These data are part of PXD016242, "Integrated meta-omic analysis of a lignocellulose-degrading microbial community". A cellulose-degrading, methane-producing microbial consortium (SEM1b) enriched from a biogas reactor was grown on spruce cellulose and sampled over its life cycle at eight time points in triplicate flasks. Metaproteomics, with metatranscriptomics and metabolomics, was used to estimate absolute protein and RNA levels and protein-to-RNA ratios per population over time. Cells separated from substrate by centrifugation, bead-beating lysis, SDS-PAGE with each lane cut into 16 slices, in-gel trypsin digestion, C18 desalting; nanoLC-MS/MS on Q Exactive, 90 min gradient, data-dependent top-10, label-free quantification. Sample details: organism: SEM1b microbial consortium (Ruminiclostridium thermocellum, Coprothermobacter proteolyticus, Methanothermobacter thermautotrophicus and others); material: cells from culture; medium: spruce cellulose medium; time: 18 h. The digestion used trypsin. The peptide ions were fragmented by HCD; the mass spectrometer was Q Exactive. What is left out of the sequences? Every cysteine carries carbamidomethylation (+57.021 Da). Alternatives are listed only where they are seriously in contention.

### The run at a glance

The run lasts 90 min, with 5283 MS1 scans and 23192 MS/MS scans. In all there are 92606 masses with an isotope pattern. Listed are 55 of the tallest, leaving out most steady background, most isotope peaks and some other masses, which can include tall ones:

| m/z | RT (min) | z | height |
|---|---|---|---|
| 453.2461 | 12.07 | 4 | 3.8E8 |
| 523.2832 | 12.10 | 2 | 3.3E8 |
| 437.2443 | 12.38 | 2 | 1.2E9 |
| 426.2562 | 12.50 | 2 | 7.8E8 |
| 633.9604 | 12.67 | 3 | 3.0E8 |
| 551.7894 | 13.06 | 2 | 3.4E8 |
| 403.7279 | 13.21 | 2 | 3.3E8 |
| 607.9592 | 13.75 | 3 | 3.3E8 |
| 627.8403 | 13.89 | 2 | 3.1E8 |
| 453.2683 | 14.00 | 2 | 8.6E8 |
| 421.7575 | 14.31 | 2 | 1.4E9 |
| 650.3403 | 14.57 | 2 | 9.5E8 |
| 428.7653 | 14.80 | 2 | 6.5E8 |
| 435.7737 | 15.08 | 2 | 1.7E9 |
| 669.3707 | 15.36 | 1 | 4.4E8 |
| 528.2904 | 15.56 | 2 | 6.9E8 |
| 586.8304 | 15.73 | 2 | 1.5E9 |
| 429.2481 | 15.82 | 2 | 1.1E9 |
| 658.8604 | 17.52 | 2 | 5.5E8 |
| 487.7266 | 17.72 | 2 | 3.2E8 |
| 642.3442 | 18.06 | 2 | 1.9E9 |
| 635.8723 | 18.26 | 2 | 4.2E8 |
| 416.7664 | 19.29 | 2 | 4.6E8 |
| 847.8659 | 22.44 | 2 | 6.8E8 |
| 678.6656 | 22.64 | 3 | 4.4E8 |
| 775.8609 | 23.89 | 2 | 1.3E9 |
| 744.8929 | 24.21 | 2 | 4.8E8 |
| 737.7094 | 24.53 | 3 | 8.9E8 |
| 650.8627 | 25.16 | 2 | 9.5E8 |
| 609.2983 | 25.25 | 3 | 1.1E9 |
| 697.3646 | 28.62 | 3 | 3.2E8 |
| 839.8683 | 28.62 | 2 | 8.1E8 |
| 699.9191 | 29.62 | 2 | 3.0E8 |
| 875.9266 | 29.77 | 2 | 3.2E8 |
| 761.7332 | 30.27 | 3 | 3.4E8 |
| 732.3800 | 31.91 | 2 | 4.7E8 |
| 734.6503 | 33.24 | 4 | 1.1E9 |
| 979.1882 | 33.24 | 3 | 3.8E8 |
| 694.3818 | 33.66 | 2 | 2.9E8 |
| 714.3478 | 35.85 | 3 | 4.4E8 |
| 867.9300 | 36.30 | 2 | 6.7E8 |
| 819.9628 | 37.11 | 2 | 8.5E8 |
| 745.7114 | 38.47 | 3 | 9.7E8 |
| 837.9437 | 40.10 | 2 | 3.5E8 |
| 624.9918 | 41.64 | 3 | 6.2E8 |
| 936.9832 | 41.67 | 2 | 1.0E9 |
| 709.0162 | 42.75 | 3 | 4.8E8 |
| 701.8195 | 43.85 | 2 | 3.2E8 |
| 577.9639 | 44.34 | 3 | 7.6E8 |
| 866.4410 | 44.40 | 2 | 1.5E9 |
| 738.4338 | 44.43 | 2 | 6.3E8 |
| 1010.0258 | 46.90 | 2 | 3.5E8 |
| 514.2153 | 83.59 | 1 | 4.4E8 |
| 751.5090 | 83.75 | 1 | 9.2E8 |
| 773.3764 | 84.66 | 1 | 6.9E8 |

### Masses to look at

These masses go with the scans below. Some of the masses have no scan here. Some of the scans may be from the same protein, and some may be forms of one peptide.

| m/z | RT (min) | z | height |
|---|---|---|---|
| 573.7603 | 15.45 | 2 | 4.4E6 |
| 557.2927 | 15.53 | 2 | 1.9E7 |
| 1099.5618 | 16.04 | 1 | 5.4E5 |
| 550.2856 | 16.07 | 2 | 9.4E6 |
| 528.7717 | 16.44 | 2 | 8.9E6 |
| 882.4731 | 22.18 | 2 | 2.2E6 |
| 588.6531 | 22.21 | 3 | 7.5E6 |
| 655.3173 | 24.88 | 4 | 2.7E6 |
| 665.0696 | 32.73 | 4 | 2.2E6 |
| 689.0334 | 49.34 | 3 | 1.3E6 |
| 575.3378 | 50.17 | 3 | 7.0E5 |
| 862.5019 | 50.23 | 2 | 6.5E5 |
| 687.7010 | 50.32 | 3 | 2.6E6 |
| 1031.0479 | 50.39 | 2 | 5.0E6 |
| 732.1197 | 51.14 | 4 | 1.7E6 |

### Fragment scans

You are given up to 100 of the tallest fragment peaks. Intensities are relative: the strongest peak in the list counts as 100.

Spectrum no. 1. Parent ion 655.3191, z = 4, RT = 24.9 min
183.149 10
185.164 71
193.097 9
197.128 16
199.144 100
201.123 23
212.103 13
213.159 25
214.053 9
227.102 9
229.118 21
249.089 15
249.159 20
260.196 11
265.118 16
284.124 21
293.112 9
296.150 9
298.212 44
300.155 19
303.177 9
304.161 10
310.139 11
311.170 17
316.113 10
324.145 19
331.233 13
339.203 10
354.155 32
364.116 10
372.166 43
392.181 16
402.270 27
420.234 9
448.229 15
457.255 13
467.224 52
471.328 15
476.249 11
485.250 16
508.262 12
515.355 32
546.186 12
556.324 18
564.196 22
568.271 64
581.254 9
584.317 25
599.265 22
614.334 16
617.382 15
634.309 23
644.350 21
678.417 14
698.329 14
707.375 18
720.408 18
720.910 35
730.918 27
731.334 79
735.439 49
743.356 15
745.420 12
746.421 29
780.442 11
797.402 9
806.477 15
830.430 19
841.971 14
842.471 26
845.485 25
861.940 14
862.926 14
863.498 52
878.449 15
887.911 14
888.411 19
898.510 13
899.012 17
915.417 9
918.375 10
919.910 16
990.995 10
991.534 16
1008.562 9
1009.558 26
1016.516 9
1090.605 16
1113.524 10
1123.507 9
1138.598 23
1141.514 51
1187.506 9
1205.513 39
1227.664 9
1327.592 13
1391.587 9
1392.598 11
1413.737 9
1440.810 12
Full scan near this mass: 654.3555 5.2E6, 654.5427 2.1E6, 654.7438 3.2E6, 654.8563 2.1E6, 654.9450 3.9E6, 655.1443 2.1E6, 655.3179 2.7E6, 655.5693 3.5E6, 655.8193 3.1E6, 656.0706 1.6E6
Proposed peptides: unknown

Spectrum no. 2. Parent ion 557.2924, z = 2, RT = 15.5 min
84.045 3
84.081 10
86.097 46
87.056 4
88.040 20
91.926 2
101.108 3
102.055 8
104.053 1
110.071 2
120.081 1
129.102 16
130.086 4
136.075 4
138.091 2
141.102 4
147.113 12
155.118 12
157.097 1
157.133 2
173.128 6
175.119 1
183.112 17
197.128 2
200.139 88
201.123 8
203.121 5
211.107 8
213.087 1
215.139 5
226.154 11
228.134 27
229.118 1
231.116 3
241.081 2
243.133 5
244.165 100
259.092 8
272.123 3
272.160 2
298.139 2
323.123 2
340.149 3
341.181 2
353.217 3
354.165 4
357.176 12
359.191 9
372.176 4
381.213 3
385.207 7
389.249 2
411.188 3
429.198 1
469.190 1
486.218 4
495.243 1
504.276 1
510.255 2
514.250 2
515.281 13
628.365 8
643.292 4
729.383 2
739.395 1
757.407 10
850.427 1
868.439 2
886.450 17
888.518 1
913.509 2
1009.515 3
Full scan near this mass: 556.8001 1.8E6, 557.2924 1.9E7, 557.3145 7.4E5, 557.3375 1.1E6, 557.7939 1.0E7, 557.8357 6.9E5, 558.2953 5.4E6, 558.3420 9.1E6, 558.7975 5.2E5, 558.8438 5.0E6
Proposed peptides: no confident match

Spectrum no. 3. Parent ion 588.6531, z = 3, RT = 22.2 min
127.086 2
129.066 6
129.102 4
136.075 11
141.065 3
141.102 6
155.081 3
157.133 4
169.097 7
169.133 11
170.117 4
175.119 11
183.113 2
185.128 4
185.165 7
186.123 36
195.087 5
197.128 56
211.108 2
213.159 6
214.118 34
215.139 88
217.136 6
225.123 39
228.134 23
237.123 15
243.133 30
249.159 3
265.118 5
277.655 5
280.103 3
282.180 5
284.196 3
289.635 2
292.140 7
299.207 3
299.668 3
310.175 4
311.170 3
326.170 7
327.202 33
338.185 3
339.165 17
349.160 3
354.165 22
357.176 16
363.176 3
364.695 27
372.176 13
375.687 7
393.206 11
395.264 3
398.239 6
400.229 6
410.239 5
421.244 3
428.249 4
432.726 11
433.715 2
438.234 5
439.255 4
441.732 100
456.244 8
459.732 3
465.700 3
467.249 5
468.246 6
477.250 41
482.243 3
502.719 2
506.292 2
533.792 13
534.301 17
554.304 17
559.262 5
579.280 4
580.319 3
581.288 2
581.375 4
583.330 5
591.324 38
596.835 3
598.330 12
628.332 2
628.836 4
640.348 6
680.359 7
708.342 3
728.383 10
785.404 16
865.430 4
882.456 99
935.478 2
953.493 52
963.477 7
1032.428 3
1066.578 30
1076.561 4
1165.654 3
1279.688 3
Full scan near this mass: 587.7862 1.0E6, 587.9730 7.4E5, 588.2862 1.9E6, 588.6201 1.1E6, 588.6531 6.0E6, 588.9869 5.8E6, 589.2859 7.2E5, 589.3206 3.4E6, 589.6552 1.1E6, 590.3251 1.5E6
Proposed peptides:
1. ELEINVIAPGHGPVYR - confident
Fragment annotation: internal-PG-CO 127.086 | imm. Y 136.075 | internal-AP-CO 141.102 | internal-PG 155.081 | internal-IA-CO 157.133 | internal-AP 169.097 | internal-PV-CO 169.133 | y1 175.119 | internal-IA 185.128 | internal-VI-CO 185.165 | internal-NV-CO 186.123 | internal-GH 195.087 | internal-PV 197.128 | internal-VI 213.159 | internal-NV 214.118 | a2 215.139 | b2-H2O 225.123 | internal-IN 228.134 | b2 243.133 | internal-IAP 282.180 | internal-VIA 284.196 | internal-PGH 292.140 | internal-INV 327.202 | y2 338.185 | internal-EIN-H2O 339.165 | internal-PGHG 349.160 | b3-H2O 354.165 | internal-EIN 357.176 | internal-APGH 363.176 | y6²⁺ 364.695 | b3 372.176 | y7²⁺ 393.206 | internal-NVIA 398.239 | y8²⁺ 441.732 | internal-EINV 456.244 | b4-H2O 467.249 | y9²⁺ 477.250 | y10²⁺ 533.792 | y4 534.301 | b5-H2O 581.288 | y11²⁺ 583.330 | y5 591.324 | y12²⁺ 640.348 | b6-H2O 680.359 | y6 728.383 | y7 785.404 | y8-NH3 865.430 | y8 882.456 | y9 953.493 | y10 1066.578 | y11 1165.654 | y12 1279.688

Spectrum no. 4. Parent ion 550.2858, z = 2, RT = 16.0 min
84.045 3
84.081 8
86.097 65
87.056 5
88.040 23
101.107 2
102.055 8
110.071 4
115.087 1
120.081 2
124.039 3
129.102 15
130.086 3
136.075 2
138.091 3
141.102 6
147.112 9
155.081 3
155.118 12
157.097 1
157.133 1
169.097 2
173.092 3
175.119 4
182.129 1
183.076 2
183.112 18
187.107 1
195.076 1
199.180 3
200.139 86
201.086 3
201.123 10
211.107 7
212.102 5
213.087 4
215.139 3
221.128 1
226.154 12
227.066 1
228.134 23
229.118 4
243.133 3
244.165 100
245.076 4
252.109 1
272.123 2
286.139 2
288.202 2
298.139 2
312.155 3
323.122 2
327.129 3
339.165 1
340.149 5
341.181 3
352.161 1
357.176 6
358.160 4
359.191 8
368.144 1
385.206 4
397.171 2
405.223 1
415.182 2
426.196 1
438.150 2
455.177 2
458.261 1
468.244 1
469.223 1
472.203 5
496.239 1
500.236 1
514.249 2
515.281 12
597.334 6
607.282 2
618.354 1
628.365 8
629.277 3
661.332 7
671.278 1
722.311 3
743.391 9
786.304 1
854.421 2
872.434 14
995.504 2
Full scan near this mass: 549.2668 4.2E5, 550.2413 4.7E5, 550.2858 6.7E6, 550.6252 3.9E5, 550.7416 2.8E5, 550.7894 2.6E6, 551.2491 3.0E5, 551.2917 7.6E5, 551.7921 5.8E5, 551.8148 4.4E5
Proposed peptides:
1. NLEDIGVDPK - confident
Fragment annotation: imm. E-H2O 84.045 | imm. K-NH3 84.081 | imm. L/I 86.097 | a1 87.056 | imm. D 88.040 | imm. K 101.107 | imm. E 102.055 | y1-H2O 129.102 | y1-NH3 130.086 | y1 147.112 | internal-GV 157.097 | a2 200.139 | internal-DI-CO 201.123 | b2-NH3 211.107 | internal-DP 213.087 | internal-LE-CO 215.139 | y2-H2O 226.154 | internal-ED-H2O 227.066 | b2 228.134 | internal-DI 229.118 | internal-LE 243.133 | y2 244.165 | internal-ED 245.076 | internal-GVD 272.123 | internal-DIG 286.139 | internal-VDP 312.155 | b3-H2O 339.165 | b3-NH3 340.149 | y3-H2O 341.181 | b3 357.176 | internal-LED 358.160 | y3 359.191 | internal-DIGV 385.206 | internal-EDIG 415.182 | b4-NH3 455.177 | y4 458.261 | b4 472.203 | y5 515.281 | y6 628.365 | y7 743.391 | y8-H2O 854.421 | y8 872.434

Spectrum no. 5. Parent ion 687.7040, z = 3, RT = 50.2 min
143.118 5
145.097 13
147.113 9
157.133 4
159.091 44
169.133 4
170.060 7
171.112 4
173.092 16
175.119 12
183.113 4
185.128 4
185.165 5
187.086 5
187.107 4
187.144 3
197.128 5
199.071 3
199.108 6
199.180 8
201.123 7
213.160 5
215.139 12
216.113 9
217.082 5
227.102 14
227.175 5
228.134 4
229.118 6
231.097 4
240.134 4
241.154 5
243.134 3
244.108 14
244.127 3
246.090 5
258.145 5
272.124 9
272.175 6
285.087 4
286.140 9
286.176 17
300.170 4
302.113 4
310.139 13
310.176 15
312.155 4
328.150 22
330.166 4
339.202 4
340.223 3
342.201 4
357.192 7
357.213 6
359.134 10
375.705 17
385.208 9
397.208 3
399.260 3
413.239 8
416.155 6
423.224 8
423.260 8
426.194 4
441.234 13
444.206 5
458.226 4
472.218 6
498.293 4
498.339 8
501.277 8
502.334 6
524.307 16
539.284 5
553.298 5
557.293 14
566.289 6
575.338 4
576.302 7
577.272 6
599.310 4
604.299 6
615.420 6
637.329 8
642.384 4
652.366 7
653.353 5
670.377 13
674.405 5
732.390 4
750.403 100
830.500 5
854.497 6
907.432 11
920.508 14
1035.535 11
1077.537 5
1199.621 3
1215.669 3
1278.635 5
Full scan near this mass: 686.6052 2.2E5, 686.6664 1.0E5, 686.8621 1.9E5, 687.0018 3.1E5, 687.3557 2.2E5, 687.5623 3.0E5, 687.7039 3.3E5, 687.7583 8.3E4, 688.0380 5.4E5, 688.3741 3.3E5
Proposed peptides:
1. TAIIDGVIGWDGIPETLYK - confident
Fragment annotation: a2 145.097 | y1 147.113 | imm. W 159.091 | b2 173.092 | internal-DGV 272.124 | internal-IDG 286.140 | b3 286.176 | internal-PET-H2O 310.139 | y2 310.176 | internal-PET 328.150 | internal-IID 342.201 | internal-IGW 357.192 | internal-GWD 359.134 | y6²⁺ 375.705 | internal-IDGV 385.208 | internal-GIPE 397.208 | b4 399.260 | internal-AIID 413.239 | internal-GWDG 416.155 | y3 423.260 | internal-IPET 441.234 | internal-IGWD 472.218 | y4 524.307 | b6-H2O 553.298 | internal-PETLY 604.299 | a7 642.384 | b7-H2O 652.366 | y5 653.353 | b7 670.377 | y6-H2O 732.390 | y6 750.403 | y8 920.508 | y9 1035.535 | y11 1278.635

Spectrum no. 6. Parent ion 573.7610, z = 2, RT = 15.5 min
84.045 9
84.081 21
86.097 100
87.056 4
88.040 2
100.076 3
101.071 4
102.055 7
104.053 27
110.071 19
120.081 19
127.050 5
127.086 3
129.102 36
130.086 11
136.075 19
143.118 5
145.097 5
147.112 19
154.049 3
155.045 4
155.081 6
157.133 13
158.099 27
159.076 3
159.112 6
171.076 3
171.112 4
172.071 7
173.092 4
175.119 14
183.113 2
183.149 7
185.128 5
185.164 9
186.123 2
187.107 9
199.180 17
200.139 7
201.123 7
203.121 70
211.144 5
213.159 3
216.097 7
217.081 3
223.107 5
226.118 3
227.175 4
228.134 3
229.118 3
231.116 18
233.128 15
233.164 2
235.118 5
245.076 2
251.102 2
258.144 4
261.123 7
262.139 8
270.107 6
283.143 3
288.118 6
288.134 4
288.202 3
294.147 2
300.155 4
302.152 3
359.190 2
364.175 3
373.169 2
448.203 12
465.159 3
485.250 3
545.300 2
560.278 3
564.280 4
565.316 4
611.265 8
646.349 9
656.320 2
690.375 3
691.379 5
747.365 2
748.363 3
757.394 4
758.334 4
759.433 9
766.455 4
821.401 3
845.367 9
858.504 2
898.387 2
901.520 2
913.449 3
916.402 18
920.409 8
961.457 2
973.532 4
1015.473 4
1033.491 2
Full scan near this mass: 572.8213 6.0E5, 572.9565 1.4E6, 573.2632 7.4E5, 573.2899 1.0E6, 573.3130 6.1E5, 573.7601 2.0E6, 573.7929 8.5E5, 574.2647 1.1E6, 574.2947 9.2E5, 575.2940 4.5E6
Proposed peptides:
1. MVASFYGEDK - confident
Fragment annotation: imm. E-H2O 84.045 | imm. K-NH3 84.081 | imm. D 88.040 | imm. E 102.055 | imm. M 104.053 | imm. F 120.081 | y1-H2O 129.102 | y1-NH3 130.086 | imm. Y 136.075 | y1 147.112 | a2 203.121 | b2 231.116 | internal-VAS 258.144 | y2 262.139 | b3 302.152 | y3-H2O 373.169 | y4 448.203 | internal-YGED 465.159 | y5 611.265 | y6 758.334 | y7 845.367 | y8-H2O 898.387 | y8 916.402 | y9 1015.473

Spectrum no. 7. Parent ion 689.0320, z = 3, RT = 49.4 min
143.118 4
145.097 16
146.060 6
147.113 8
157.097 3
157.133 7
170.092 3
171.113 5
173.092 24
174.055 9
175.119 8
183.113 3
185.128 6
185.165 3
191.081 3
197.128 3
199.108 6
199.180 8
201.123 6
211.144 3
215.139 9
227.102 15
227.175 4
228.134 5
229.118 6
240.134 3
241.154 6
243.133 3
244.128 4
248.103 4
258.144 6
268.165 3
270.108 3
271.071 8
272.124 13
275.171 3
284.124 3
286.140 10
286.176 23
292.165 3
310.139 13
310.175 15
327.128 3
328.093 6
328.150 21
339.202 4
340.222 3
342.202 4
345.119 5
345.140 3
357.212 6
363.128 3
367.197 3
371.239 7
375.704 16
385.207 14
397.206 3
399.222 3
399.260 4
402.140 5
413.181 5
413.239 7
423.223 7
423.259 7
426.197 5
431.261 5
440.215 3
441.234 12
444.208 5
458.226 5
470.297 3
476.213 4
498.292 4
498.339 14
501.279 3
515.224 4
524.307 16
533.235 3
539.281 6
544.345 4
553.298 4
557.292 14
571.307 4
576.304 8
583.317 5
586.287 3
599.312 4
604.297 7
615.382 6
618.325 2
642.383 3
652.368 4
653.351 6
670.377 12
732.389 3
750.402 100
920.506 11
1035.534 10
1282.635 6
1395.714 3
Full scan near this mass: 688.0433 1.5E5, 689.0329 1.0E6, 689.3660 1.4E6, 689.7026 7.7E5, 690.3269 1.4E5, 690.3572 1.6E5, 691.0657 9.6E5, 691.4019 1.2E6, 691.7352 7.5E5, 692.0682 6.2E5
Relative to scan 5, this peptide measures about 3.98 Da heavier. Recurring here: that scan's y2, y3, y4, y5, y6, y6²⁺, y8 and y9. Shifted by that mass: scan 5's y11 to 1282.635.
Proposed peptides:
1. TAIIDGVIGW[Trp->Kynurenin]DGIPETLYK - fairly confident
Fragment annotation: internal-IG-CO 143.118 | a2 145.097 | y1 147.113 | internal-GV 157.097 | internal-AI-CO 157.133 | internal-IG 171.113 | b2 173.092 | internal-AI 185.128 | internal-TL-H2O 197.128 | internal-PE-CO 199.108 | internal-II-CO 199.180 | internal-ID-CO 201.123 | internal-IP 211.144 | internal-TL 215.139 | internal-PE 227.102 | internal-II 227.175 | internal-ID 229.118 | internal-GW[Trp->Kynurenin] 248.103 | b3-H2O 268.165 | internal-DGV 272.124 | internal-IDG 286.140 | b3 286.176 | y2-H2O 292.165 | internal-PET-H2O 310.139 | y2 310.175 | internal-PET 328.150 | internal-IID 342.202 | internal-GW[Trp->Kynurenin]D 363.128 | y6²⁺ 375.704 | internal-IDGV 385.207 | internal-GIPE 397.206 | internal-IIDG 399.222 | b4 399.260 | internal-AIID 413.239 | y3 423.259 | internal-IPET 441.234 | internal-IGW[Trp->Kynurenin]D 476.213 | y4 524.307 | b6-H2O 553.298 | b6 571.307 | y10-H2O²⁺ 604.297 | a7 642.383 | b7-H2O 652.368 | y5 653.351 | b7 670.377 | y6-H2O 732.389 | y6 750.402 | y8 920.506 | y9 1035.534 | y11 1282.635 | y12 1395.714

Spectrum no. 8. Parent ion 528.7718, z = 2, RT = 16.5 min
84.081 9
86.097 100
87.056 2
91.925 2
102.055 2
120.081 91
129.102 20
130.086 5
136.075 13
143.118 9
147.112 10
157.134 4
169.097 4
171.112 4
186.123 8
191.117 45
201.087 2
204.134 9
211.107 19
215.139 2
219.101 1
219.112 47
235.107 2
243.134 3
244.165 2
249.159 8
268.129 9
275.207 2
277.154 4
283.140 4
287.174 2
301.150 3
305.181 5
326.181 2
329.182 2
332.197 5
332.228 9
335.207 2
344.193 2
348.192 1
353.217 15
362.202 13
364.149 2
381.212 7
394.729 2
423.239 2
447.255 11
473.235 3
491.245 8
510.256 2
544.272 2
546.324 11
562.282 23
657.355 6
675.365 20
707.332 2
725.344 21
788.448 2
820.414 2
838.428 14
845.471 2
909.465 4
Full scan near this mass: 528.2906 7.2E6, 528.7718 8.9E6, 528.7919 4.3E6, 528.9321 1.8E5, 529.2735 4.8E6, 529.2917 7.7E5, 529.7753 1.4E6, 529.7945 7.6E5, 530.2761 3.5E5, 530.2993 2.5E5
Proposed peptides:
1. FALYAEGTGK - confident
Fragment annotation: imm. K-NH3 84.081 | imm. L/I 86.097 | imm. E 102.055 | imm. F 120.081 | y1-H2O 129.102 | y1-NH3 130.086 | imm. Y 136.075 | y1 147.112 | y2-H2O 186.123 | a2 191.117 | internal-AE 201.087 | y2 204.134 | b2 219.112 | internal-YA 235.107 | internal-LY-CO 249.159 | internal-LY 277.154 | y3-H2O 287.174 | y3 305.181 | b3 332.197 | y4-H2O 344.193 | internal-ALY 348.192 | y4 362.202 | internal-YAE 364.149 | y5-H2O 473.235 | y5 491.245 | y6-H2O 544.272 | y6 562.282 | y7-H2O 707.332 | y7 725.344 | y8-H2O 820.414 | y8 838.428 | y9 909.465

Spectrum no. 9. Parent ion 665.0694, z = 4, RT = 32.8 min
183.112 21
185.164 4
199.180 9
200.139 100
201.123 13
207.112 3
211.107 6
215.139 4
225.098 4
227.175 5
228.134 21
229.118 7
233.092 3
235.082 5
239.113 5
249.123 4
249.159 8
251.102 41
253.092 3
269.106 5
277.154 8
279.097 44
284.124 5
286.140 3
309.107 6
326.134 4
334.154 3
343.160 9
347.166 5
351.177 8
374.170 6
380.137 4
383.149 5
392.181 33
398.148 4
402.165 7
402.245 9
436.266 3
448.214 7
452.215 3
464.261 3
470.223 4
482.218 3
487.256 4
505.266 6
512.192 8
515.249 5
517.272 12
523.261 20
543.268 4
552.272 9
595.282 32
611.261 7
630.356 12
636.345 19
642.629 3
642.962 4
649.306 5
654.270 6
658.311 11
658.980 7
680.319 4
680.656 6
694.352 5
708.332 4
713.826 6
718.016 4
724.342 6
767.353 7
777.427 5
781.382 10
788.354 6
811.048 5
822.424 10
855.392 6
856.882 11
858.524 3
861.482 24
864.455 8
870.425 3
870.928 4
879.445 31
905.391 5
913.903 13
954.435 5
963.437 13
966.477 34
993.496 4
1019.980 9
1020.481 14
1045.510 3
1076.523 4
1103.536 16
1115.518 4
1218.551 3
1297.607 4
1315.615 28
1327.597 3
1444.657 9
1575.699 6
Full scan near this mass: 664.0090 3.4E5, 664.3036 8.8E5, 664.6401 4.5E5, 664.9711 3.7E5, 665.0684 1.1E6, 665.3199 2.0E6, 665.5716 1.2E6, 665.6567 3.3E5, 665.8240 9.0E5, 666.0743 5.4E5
Proposed peptides:
1. NIDYLIVNHMEPDHSGWISNFR - confident
Fragment annotation: internal-IS-H2O 183.112 | internal-LI-CO 199.180 | a2 200.139 | internal-IS 201.123 | b2-NH3 211.107 | internal-HS 225.098 | internal-LI 227.175 | b2 228.134 | internal-ID 229.118 | internal-YL-CO 249.159 | internal-DY-CO 251.102 | internal-DH 253.092 | internal-HM 269.106 | internal-YL 277.154 | internal-DY 279.097 | b3-NH3 326.134 | b3 343.160 | internal-VNH 351.177 | internal-HME-H2O 380.137 | internal-NHM 383.149 | internal-IDY 392.181 | internal-HME 398.148 | internal-IVNH 464.261 | internal-VNHM 482.218 | internal-IDYL 505.266 | internal-NHME 512.192 | y4 523.261 | y9-H2O²⁺ 543.268 | y9²⁺ 552.272 | y5 636.345 | y16³⁺ 642.629 | y16³⁺ isotope 642.962 | y11-H2O²⁺ 649.306 | y11²⁺ 658.311 | y17³⁺ 680.319 | y17³⁺ isotope 680.656 | y12-H2O²⁺ 713.826 | y18³⁺ 718.016 | y13²⁺ 788.354 | y6 822.424 | y14²⁺ 856.882 | y7 879.445 | y15-NH3²⁺ 905.391 | y15²⁺ 913.903 | y16-H2O²⁺ 954.435 | y16²⁺ 963.437 | y8 966.477 | y17²⁺ 1019.980 | y17²⁺ isotope 1020.481 | y18²⁺ 1076.523 | y9 1103.536 | y10 1218.551 | y11-H2O 1297.607 | y11 1315.615 | y12 1444.657 | y13 1575.699

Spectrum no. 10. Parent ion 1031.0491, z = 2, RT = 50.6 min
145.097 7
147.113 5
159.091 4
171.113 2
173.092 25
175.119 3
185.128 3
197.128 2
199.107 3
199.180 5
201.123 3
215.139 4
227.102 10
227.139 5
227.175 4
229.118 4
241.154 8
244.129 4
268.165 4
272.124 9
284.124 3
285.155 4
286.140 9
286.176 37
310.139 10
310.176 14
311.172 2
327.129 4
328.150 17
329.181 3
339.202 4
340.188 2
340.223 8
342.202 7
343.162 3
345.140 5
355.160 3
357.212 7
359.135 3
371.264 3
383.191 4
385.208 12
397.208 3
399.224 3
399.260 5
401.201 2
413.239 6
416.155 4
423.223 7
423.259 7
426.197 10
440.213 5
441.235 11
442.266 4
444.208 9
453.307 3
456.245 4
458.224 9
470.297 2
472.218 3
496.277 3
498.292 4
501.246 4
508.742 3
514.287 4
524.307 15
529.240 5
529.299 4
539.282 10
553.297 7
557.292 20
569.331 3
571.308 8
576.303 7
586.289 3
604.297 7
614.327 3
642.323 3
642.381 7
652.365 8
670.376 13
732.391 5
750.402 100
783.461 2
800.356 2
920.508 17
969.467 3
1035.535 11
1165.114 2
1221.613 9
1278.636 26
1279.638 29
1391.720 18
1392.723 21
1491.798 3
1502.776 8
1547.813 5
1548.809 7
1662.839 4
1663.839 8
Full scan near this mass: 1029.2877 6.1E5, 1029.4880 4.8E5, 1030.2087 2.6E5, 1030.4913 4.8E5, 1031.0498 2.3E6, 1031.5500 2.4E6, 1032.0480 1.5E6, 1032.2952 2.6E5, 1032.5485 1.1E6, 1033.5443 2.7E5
The same neutral mass as scan 5, at another charge and at about the same time. The peaks in common include that scan's y1, y2, y3, y4, y6, y8, y9 and y11.
Proposed peptides:
1. TAIIDGVIGWDGIPETLYK - confident
Fragment annotation: a2 145.097 | y1 147.113 | imm. W 159.091 | internal-IG 171.113 | b2 173.092 | internal-AI 185.128 | internal-TL-H2O 197.128 | internal-PE-CO 199.107 | internal-II-CO 199.180 | internal-ID-CO 201.123 | internal-TL 215.139 | internal-PE 227.102 | internal-II 227.175 | internal-ID 229.118 | b3-H2O 268.165 | internal-DGV 272.124 | internal-IDG 286.140 | b3 286.176 | internal-PET-H2O 310.139 | y2 310.176 | internal-PET 328.150 | internal-IPE 340.188 | internal-IID 342.202 | internal-GWD 359.135 | a4 371.264 | internal-DGIP 383.191 | internal-IDGV 385.208 | internal-GIPE 397.208 | internal-IIDG 399.224 | b4 399.260 | internal-AIID 413.239 | internal-GWDG 416.155 | y3 423.259 | internal-IPET 441.235 | internal-IGWD 472.218 | b5-H2O 496.277 | b5 514.287 | y4 524.307 | b6-H2O 553.297 | b6 571.308 | internal-PETLY 604.297 | a7 642.381 | b7-H2O 652.365 | b7 670.376 | y6-H2O 732.391 | y6 750.402 | b8 783.461 | y8 920.508 | y9 1035.535 | y10 1221.613 | y11 1278.636 | y11 isotope 1279.638 | y12 1391.720 | y12 isotope 1392.723 | y14 1547.813 | y14 isotope 1548.809 | y15 1662.839 | y15 isotope 1663.839

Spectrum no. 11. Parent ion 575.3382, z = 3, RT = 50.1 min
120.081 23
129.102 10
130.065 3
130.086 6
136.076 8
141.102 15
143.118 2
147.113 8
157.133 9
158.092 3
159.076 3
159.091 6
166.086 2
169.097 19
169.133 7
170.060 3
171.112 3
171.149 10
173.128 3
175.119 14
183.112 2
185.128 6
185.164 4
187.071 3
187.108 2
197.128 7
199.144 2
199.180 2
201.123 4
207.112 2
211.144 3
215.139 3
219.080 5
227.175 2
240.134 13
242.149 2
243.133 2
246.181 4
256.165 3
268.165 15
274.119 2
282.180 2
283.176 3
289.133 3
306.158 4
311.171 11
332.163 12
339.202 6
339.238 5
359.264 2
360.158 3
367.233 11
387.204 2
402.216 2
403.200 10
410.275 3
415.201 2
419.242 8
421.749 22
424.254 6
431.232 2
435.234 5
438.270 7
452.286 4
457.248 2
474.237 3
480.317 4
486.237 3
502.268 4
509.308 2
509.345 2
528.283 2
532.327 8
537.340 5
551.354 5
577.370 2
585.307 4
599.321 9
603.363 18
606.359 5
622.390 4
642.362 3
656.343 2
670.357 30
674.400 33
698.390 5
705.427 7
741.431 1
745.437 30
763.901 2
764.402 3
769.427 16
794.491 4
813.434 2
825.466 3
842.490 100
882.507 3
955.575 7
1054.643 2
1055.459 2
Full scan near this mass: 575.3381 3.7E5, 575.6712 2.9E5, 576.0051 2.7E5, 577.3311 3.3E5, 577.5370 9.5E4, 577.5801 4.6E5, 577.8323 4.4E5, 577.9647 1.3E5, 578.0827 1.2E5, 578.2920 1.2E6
Proposed peptides:
1. ALM[Oxidation]APVAVLPAAALLMR - confident
Fragment annotation: internal-AP-CO 141.102 | internal-VA-CO 143.118 | a2 157.133 | y1-NH3 158.092 | internal-AP 169.097 | internal-PV-CO 169.133 | internal-VA 171.112 | y1 175.119 | b2 185.128 | internal-PV 197.128 | internal-LL-CO 199.180 | internal-LP 211.144 | internal-M[Oxidation]A 219.080 | internal-LL 227.175 | internal-PAA 240.134 | internal-AAL 256.165 | b3-CH4SO 268.165 | internal-LPA 282.180 | y2-NH3 289.133 | y2 306.158 | internal-PAAA 311.171 | b3 332.163 | b4-CH4SO 339.202 | internal-PVAV 367.233 | y3-NH3 402.216 | b4 403.200 | internal-M[Oxidation]APV 415.201 | y3 419.242 | y8²⁺ 421.749 | internal-PAAAL 424.254 | internal-PVAVL 480.317 | y4 532.327 | internal-PAAALL 537.340 | internal-PVAVLP 577.370 | b6 599.321 | y5 603.363 | b7-CH4SO 606.359 | a7 642.362 | b7 670.357 | y6 674.400 | b8-CH4SO 705.427 | a8 741.431 | y7 745.437 | b8 769.427 | y8-NH3 825.466 | y8 842.490 | b9 882.507 | y9 955.575 | y10 1054.643

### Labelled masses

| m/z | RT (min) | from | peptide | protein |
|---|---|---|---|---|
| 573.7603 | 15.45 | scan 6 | MVASFYGEDK | Beta-lactamase domain protein (A3DFI5) |
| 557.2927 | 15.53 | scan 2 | unknown | - |
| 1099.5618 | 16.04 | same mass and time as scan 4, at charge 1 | NLEDIGVDPK | Beta-lactamase domain protein (A3DFI5) |
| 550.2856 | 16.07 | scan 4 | NLEDIGVDPK | Beta-lactamase domain protein (A3DFI5) |
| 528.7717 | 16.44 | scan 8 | FALYAEGTGK | Beta-lactamase domain protein (A3DFI5) |
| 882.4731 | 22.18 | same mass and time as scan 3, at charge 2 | ELEINVIAPGHGPVYR | Beta-lactamase domain protein (A3DFI5) |
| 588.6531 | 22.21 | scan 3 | ELEINVIAPGHGPVYR | Beta-lactamase domain protein (A3DFI5) |
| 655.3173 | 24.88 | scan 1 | unknown | - |
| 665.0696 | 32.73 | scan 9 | NIDYLIVNHMEPDHSGWISNFR | Beta-lactamase domain protein (A3DFI5) |
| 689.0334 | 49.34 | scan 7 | TAIIDGVIGW[Trp->Kynurenin]DGIPETLYK | Beta-lactamase domain protein (A3DFI5) |
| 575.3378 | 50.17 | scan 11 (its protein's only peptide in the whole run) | ALM[Oxidation]APVAVLPAAALLMR | PTS system, N-acetylglucosamine-specific IIBC subunit (F4LX73) (rests on one peptide) |
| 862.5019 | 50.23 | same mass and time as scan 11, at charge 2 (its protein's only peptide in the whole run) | ALM[Oxidation]APVAVLPAAALLMR | PTS system, N-acetylglucosamine-specific IIBC subunit (F4LX73) (rests on one peptide) |
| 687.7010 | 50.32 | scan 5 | TAIIDGVIGWDGIPETLYK | Beta-lactamase domain protein (A3DFI5) |
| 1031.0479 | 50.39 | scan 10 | TAIIDGVIGWDGIPETLYK | Beta-lactamase domain protein (A3DFI5) |
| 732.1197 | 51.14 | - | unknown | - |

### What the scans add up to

- Scans 3, 4, 5, 6, 7, 8, 9 and 10: 6 peptides of Beta-lactamase domain protein (Cthe_1485, A3DFI5, Acetivibrio thermocellus). These scans cover residues 54-104, 121-130, 229-244 and 257-266 of its 417 residues.